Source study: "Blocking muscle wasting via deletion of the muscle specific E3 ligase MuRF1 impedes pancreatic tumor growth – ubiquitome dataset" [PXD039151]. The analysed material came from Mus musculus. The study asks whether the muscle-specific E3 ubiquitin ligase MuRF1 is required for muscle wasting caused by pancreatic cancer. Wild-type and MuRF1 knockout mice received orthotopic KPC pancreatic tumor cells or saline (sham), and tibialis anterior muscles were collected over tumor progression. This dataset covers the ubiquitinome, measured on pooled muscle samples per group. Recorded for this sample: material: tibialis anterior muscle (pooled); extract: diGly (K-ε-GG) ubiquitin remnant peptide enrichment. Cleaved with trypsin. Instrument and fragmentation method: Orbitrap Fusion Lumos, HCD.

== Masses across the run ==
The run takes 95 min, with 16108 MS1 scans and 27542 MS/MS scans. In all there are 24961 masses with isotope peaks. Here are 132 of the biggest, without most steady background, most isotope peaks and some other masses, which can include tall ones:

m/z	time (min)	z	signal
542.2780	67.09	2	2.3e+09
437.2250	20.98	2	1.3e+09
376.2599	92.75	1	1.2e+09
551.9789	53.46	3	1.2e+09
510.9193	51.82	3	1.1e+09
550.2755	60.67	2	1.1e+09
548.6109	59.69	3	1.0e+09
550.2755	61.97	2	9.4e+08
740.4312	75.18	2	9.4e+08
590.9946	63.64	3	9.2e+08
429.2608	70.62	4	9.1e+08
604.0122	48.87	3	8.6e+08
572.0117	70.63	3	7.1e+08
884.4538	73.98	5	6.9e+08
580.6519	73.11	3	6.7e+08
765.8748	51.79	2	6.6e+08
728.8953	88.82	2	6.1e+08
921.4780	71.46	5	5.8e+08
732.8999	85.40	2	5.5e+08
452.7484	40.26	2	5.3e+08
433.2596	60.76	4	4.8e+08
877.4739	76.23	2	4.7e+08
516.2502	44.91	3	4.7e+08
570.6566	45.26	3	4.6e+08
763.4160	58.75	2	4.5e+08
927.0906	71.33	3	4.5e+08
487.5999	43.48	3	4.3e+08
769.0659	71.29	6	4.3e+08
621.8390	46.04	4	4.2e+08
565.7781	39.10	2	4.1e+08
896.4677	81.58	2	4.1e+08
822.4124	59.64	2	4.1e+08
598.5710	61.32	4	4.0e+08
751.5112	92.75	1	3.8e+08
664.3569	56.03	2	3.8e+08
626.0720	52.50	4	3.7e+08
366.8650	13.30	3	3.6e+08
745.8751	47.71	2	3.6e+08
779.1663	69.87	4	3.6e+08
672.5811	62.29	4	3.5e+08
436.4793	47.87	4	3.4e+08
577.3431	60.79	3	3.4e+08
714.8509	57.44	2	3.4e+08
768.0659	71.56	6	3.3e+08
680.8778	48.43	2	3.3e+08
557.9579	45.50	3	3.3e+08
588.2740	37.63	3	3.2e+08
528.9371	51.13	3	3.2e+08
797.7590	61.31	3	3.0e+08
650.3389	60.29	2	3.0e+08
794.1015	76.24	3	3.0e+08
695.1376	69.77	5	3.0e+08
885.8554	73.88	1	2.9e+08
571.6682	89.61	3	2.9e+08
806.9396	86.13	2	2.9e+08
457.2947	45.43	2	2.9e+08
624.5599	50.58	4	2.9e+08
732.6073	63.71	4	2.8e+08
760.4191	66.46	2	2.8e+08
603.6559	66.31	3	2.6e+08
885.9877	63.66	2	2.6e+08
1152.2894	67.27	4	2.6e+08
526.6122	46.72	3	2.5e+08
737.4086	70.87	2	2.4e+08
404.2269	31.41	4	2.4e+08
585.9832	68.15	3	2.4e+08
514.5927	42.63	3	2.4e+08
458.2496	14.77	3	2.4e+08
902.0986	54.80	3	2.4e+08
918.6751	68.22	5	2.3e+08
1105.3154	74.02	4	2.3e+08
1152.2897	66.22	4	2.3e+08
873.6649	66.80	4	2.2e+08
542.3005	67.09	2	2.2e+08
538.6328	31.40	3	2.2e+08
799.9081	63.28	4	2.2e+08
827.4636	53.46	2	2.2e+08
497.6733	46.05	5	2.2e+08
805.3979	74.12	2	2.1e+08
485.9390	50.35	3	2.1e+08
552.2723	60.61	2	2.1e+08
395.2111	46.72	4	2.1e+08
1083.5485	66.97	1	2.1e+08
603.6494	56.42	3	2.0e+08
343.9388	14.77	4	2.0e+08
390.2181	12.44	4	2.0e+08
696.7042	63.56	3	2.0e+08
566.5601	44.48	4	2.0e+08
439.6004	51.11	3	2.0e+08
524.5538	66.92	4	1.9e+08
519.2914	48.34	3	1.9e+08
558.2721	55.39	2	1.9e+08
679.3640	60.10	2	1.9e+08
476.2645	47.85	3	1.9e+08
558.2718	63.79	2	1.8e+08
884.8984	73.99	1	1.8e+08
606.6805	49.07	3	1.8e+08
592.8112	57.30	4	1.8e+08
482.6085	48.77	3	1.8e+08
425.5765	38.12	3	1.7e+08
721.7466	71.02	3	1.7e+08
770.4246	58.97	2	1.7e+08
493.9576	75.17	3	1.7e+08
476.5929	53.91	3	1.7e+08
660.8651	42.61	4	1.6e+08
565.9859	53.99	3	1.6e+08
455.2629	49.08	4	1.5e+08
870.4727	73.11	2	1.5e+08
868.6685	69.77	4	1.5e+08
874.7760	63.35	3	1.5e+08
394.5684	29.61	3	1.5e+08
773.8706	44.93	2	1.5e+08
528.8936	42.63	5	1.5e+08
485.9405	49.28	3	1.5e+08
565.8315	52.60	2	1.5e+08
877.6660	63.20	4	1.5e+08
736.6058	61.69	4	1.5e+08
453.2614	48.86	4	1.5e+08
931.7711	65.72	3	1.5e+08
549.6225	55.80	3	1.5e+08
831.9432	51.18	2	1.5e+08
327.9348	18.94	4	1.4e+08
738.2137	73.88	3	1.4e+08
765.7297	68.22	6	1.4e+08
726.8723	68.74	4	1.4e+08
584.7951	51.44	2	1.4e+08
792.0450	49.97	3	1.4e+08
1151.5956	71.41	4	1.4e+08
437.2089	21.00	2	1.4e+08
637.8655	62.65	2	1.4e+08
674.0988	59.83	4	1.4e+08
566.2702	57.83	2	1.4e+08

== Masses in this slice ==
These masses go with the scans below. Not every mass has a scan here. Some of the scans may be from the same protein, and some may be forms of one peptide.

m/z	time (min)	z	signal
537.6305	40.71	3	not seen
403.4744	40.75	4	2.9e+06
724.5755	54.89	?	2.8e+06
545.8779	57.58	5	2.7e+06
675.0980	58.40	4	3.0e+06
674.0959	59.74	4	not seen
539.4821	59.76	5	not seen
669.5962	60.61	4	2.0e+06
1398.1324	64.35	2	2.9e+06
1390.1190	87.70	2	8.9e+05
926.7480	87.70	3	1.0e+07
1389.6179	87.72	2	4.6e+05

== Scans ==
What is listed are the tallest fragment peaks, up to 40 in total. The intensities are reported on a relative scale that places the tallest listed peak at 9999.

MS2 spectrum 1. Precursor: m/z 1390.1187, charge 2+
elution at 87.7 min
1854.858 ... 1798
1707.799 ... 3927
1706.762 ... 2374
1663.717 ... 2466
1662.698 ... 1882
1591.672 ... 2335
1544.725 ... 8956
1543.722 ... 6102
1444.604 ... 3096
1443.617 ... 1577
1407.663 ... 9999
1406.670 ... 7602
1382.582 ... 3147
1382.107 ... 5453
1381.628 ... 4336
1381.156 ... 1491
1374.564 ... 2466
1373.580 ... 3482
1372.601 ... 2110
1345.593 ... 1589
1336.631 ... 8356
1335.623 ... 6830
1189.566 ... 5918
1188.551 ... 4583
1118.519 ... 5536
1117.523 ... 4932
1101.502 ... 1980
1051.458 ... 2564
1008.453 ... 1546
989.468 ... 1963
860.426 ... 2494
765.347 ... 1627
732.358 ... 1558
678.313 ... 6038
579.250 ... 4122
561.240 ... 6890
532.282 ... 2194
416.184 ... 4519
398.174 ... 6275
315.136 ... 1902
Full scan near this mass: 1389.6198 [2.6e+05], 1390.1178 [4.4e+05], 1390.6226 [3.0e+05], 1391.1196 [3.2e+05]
Best hit: AIMTYVSC(+57.02)FYHAFAGAEQAETAANR, 90%
Marked peaks: 532.28 [y5+], 732.36 [y7+], 860.43 [y8+], 989.47 [y9+], 1051.46 [b19-NH3++], 1117.52 [y11+], 1118.52 [y11+ iso1], 1188.55 [y12+], 1335.62 [y13+], 1336.63 [y13+ iso1], 1345.59 [y24-H2O++], 1373.58 [b11+], 1381.63 [precursor-NH3++], 1406.67 [y14+], 1407.66 [y14+ iso1], 1543.72 [y15+], 1544.73 [y15+ iso1], 1706.76 [y16+]

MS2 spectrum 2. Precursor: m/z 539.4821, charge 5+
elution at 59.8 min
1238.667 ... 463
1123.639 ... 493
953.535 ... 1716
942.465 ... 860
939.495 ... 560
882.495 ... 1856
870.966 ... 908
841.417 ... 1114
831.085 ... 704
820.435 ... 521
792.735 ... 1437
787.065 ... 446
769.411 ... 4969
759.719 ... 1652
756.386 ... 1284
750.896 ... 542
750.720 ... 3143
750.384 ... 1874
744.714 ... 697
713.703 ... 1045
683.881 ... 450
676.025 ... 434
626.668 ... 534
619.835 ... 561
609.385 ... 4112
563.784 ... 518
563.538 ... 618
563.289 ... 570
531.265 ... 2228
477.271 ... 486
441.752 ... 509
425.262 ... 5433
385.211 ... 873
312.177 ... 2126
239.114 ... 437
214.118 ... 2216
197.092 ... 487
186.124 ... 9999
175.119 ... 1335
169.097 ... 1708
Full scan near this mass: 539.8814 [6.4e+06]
Best hit: NVNVQNFHTSWKDGLALC(+57.02)ALIHR, 99%
Marked peaks: 175.12 [y1+], 186.12 [a2+], 197.09 [b2-NH3+], 214.12 [b2+], 239.11 [internal HT], 312.18 [y2+], 385.21 [y6++], 425.26 [y3+], 441.75 [y7++], 477.27 [y8++], 609.39 [y5+], 619.84 [y11++], 626.67 [y16+++], 683.88 [y12++], 713.70 [y18+++], 756.39 [y19+++], 769.41 [y6+], 820.44 [y14++], 870.97 [y15++], 882.50 [y7+], 939.50 [y16++], 953.54 [y8+], 1123.64 [y10+], 1238.67 [y11+]

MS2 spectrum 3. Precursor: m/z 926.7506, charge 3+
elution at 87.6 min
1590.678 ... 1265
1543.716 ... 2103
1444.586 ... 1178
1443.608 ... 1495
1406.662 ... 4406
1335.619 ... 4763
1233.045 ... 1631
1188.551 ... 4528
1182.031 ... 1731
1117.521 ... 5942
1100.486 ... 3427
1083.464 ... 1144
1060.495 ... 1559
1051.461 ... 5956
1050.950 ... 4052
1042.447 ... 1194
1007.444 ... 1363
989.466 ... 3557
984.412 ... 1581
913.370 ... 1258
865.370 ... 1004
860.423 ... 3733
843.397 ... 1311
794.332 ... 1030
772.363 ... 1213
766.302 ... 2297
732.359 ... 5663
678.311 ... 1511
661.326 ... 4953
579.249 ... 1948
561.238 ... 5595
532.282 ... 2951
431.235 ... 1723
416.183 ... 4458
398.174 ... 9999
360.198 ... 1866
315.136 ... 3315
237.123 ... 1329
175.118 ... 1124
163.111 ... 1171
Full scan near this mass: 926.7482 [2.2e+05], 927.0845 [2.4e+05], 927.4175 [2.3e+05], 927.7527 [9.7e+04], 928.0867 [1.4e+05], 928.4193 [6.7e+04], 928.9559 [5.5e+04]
Best hit: no confident match

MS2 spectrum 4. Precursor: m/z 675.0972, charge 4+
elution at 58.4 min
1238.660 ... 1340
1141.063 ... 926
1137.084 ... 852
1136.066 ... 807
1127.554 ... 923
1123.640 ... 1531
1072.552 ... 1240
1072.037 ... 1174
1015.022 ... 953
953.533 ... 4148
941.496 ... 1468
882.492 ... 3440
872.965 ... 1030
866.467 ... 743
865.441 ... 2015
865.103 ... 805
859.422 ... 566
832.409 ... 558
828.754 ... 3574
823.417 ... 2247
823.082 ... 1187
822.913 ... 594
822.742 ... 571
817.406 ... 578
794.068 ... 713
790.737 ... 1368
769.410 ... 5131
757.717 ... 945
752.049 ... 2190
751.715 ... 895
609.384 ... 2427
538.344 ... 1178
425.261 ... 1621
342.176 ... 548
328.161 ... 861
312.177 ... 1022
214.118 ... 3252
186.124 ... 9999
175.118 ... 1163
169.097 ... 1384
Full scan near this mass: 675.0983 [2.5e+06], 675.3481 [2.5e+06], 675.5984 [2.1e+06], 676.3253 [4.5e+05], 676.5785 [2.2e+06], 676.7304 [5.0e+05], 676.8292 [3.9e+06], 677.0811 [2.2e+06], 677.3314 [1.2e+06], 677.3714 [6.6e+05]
Relative to scan 2, this peptide measures about 3.99 Da heavier. Shared peaks include scan 2's y2+, y3+, y5+, y6+, y7+, y8+, y10+ and y11+. Shifted by that mass, divided by the ion's charge: scan 2's y15++ to 872.97, y16++ to 941.50, y19+++ to 757.72.
Best hit: NVNVQNFHTSW(+3.99)KDGLALC(+57.02)ALIHR, 80%
Marked peaks: 175.12 [y1+], 186.12 [a2+], 214.12 [b2+], 312.18 [y2+], 328.16 [b3+], 342.18 [internal NVQ], 425.26 [y3+], 538.34 [y4+], 609.38 [y5+], 757.72 [y19+++], 769.41 [y6+], 790.74 [y20+++], 828.75 [y21+++], 872.97 [y15++], 882.49 [y7+], 941.50 [y16++], 953.53 [y8+], 1015.02 [y17++], 1072.04 [y18++], 1123.64 [y10+], 1127.55 [y19-NH3++], 1136.07 [y19++], 1238.66 [y11+]

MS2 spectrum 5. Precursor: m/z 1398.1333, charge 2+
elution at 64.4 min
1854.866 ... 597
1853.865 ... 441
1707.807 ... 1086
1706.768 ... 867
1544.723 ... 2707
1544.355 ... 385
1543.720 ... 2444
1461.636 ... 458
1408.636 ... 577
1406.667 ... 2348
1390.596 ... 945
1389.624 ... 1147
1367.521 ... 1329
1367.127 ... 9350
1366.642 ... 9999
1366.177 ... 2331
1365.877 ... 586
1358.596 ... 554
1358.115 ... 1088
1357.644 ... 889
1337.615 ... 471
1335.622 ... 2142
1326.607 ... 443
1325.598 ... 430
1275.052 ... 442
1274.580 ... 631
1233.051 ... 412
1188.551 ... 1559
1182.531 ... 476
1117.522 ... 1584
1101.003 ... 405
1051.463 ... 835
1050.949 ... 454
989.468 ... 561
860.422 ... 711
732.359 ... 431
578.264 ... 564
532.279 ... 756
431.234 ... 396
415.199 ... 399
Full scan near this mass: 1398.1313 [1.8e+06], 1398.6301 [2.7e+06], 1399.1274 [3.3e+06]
Compared with scan 1, the neutral mass is about 16.03 Da heavier. Shared peaks include that scan's y8+, y9+, y11+, y12+, y13+, y14+, y15+ and y16+. Moved by the same mass: that scan's b11+ to 1389.62.
Best hit: AIM(+15.99)TYVSC(+57.02)FYHAFAGAEQAETAANR, 99%
Marked peaks: 415.20 [b4-H2O+], 431.23 [y4+], 532.28 [y5+], 578.26 [b5-H2O+], 732.36 [y7+], 860.42 [y8+], 989.47 [y9+], 1050.95 [y19++], 1117.52 [y11+], 1188.55 [y12+], 1325.60 [b11-CH4SO+], 1326.61 [b11-CH4SO+ iso1], 1335.62 [y13+], 1389.62 [b11+], 1406.67 [y14+], 1543.72 [y15+], 1544.72 [y15+ iso1], 1706.77 [y16+], 1853.87 [y17+], 1854.87 [y17+ iso1]

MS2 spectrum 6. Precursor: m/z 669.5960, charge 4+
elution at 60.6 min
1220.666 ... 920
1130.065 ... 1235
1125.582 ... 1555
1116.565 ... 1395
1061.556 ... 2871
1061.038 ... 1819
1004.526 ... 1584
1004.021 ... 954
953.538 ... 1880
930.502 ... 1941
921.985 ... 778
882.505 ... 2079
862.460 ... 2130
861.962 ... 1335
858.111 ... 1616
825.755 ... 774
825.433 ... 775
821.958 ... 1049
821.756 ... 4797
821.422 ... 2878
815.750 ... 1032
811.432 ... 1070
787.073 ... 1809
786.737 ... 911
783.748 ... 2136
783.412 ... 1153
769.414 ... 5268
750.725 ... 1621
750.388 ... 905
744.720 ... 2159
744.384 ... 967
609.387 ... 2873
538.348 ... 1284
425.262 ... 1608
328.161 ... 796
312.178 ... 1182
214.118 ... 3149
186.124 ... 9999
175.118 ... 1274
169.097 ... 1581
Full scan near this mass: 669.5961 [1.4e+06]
Against scan 2, the neutral mass is about 18.02 Da lighter. Shared peaks include scan 2's b2+, y1+, y2+, y3+, y5+, y6+, y7+ and y8+. Moved by the same mass, divided by the ion's charge: scan 2's y11+ to 1220.67, y14++ to 811.43, y15++ to 861.96, y16++ to 930.50, y19+++ to 750.39.
Best hit: NVNVQNFHTSWKD(-18.01)GLALC(+57.02)ALIHR, 80% or NVNVQNFHTS(-18.01)WKDGLALC(+57.02)ALIHR, 5%
Marked peaks, taking the likeliest candidate: 175.12 [y1+], 186.12 [a2+], 214.12 [b2+], 312.18 [y2+], 328.16 [b3+], 425.26 [y3+], 538.35 [y4+], 609.39 [y5+], 750.39 [y19+++], 750.73 [y19+++ iso1], 769.41 [y6+], 783.41 [y20+++], 783.75 [y20+++ iso1], 811.43 [y14++], 821.42 [y21+++], 821.76 [y21+++ iso1], 861.96 [y15++], 862.46 [y15++ iso1], 882.51 [y7+], 921.99 [y16-NH3++], 930.50 [y16++], 953.54 [y8+], 1004.02 [y17++], 1004.53 [y17++ iso1], 1061.04 [y18++], 1116.57 [y19-NH3++], 1220.67 [y11+]

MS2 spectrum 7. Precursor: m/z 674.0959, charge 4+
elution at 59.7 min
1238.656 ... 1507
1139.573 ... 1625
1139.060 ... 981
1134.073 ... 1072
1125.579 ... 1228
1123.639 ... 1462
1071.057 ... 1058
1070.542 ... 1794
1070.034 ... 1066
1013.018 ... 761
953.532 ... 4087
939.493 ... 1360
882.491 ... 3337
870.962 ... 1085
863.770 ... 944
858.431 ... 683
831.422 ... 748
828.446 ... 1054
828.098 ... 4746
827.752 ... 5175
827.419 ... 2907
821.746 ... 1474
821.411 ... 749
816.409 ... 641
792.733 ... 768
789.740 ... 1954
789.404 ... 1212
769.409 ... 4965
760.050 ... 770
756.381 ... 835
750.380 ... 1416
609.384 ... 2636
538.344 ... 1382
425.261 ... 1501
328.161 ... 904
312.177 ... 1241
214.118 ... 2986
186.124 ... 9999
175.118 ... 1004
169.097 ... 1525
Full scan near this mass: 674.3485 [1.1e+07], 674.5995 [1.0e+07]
The same neutral mass as scan 2, in a different charge state and at about the same time. Shared peaks include scan 2's y6+, y7+, y8+, y10+, y11+, y15++, y16++ and y19+++.
Best hit: NVNVQNFHTSWKDGLALC(+57.02)ALIHR, 99%
Marked peaks: 175.12 [y1+], 186.12 [a2+], 214.12 [b2+], 312.18 [y2+], 328.16 [b3+], 425.26 [y3+], 538.34 [y4+], 609.38 [y5+], 756.38 [y19+++], 769.41 [y6+], 789.40 [y20+++], 789.74 [y20+++ iso1], 816.41 [b7+], 827.42 [y21+++], 827.75 [y21+++ iso1], 870.96 [y15++], 882.49 [y7+], 939.49 [y16++], 953.53 [y8+], 1013.02 [y17++], 1070.03 [y18++], 1070.54 [y18++ iso1], 1123.64 [y10+], 1125.58 [y19-NH3++], 1134.07 [y19++], 1238.66 [y11+]

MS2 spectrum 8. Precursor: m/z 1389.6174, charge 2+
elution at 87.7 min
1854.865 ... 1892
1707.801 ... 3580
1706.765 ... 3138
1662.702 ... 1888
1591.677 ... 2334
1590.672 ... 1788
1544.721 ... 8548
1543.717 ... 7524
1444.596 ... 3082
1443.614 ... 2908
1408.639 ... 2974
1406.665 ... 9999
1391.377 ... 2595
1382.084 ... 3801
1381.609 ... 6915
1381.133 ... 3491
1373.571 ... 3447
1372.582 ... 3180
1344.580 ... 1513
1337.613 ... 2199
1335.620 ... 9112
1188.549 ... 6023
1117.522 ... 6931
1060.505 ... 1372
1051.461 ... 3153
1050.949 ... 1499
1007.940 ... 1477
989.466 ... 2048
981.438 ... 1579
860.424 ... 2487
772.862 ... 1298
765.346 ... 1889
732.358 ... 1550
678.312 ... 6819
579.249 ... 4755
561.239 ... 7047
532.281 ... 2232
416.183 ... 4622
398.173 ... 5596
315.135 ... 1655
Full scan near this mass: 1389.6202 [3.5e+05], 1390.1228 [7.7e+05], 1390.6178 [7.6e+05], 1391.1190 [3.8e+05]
Best hit: unidentified

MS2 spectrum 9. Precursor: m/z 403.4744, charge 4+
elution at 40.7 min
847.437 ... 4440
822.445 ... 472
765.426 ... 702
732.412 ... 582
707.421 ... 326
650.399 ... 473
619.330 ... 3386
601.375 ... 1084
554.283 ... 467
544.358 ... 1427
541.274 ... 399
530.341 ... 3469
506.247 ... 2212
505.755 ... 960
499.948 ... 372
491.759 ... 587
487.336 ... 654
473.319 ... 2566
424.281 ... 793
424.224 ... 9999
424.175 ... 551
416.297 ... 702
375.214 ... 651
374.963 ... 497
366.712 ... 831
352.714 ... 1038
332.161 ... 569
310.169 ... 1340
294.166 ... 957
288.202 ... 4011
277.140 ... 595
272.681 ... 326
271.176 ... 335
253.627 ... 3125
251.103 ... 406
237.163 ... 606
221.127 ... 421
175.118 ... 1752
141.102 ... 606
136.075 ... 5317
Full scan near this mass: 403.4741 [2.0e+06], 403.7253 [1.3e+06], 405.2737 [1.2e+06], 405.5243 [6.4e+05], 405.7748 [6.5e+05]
Best hit: HRPDLIDYAK(+114.04)LR, 99%
Marked peaks: 136.08 [imm(Y)], 175.12 [y1+], 253.63 [b4++], 271.18 [y2-NH3+], 277.14 [b2-NH3+], 288.20 [y2+], 294.17 [b2+], 310.17 [b5++], 366.71 [b6++], 424.22 [b7++], 505.76 [b8++], 506.25 [b4+], 530.34 [y3+], 541.27 [b9++], 554.28 [internal PDLID], 601.38 [y4+], 619.33 [b5+], 732.41 [b6+], 847.44 [b7+]

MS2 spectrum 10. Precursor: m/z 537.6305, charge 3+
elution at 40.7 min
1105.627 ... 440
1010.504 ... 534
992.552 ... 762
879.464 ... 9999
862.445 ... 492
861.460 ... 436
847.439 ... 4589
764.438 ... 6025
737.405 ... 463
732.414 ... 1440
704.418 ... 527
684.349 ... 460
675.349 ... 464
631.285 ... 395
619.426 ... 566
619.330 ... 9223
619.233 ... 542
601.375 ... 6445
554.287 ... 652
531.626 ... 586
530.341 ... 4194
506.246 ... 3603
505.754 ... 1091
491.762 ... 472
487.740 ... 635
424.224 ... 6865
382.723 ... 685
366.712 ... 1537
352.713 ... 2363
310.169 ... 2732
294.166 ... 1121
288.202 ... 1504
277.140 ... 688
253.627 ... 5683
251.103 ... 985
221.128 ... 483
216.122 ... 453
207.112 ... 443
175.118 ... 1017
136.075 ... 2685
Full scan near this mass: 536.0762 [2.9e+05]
Same neutral mass as scan 9, at another charge and at about the same time. Shared peaks include that scan's b6++, b7+, b7++, b8++, y1+, y2+, y3+ and y4+.
Best hit: HRPDLIDYAK(+114.04)LR, 99%
Marked peaks: 136.08 [imm(Y)], 175.12 [y1+], 253.63 [b4++], 277.14 [b2-NH3+], 288.20 [y2+], 294.17 [b2+], 310.17 [b5++], 366.71 [b6++], 382.72 [y5++], 424.22 [b7++], 505.75 [b8++], 506.25 [b4+], 530.34 [y3+], 531.63 [precursor-H2O+++], 601.38 [y4+], 619.33 [b5+], 704.42 [a6+], 732.41 [b6+], 737.41 [y11++], 764.44 [y5+], 847.44 [b7+], 861.46 [y6-H2O+], 862.45 [y6-NH3+], 879.46 [y6+], 992.55 [y7+], 1010.50 [b8+], 1105.63 [y8+]

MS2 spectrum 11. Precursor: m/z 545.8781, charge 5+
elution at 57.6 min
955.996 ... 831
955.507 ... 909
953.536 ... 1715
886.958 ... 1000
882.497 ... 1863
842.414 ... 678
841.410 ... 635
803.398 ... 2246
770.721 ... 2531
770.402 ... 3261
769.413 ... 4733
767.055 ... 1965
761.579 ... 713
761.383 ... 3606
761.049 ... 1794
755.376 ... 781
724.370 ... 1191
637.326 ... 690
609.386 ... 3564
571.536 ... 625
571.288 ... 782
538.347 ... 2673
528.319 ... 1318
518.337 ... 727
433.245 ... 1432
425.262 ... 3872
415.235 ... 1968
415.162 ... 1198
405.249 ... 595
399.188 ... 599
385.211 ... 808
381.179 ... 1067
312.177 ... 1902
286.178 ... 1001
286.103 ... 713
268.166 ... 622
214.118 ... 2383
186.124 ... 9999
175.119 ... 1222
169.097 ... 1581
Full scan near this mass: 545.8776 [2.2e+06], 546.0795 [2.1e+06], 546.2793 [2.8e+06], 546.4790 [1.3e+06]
Relative to scan 2, this peptide measures about 31.98 Da heavier. Shared peaks include that scan's y1+, y2+, y3+, y5+, y6+, y6++, y7+ and y8+. Moved by the same mass, divided by the ion's charge: that scan's y15++ to 886.96, y16+++ to 637.33, y18+++ to 724.37, y19+++ to 767.06.
Best hit: NVNVQNFHTSW(+31.99)KDGLALC(+57.02)ALIHR, 80%
Marked peaks: 175.12 [y1+], 186.12 [a2+], 214.12 [b2+], 312.18 [y2+], 385.21 [y6++], 425.26 [y3+], 433.25 [y7-NH3++], 538.35 [y4+], 609.39 [y5+], 637.33 [y16+++], 724.37 [y18+++], 767.06 [y19+++], 769.41 [y6+], 882.50 [y7+], 886.96 [y15++], 953.54 [y8+]

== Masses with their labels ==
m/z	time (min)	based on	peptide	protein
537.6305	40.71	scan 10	HRPDLIDYAK(+114.04)LR	Actn3
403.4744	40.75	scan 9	HRPDLIDYAK(+114.04)LR	Actn3
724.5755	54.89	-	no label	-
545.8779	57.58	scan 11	NVNVQNFHTSW(+31.99)KDGLALC(+57.02)ALIHR (uncertain)	Actn3, if the peptide is right
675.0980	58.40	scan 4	NVNVQNFHTSW(+3.99)KDGLALC(+57.02)ALIHR (uncertain)	Actn3, if the peptide is right
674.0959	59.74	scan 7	NVNVQNFHTSWKDGLALC(+57.02)ALIHR	Actn3
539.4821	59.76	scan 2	NVNVQNFHTSWKDGLALC(+57.02)ALIHR	Actn3
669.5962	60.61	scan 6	NVNVQNFHTSWKD(-18.01)GLALC(+57.02)ALIHR (site uncertain)	Actn3
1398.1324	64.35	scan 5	AIM(+15.99)TYVSC(+57.02)FYHAFAGAEQAETAANR	Actn3 (or a close relative)
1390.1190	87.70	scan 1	AIMTYVSC(+57.02)FYHAFAGAEQAETAANR	Actn3 (or a close relative)
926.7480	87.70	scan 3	no label	-
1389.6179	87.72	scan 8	no label	-

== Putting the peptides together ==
- Scans 1, 2, 5, 6, 7, 9 and 10: 3 peptides of Alpha-actinin-3 (Actn3, O88990). These scans cover residues 176-210 and 250-274 of its 900 residues. 1 of the peptides could also come from a close relative. Scans 4 and 11 may belong here too.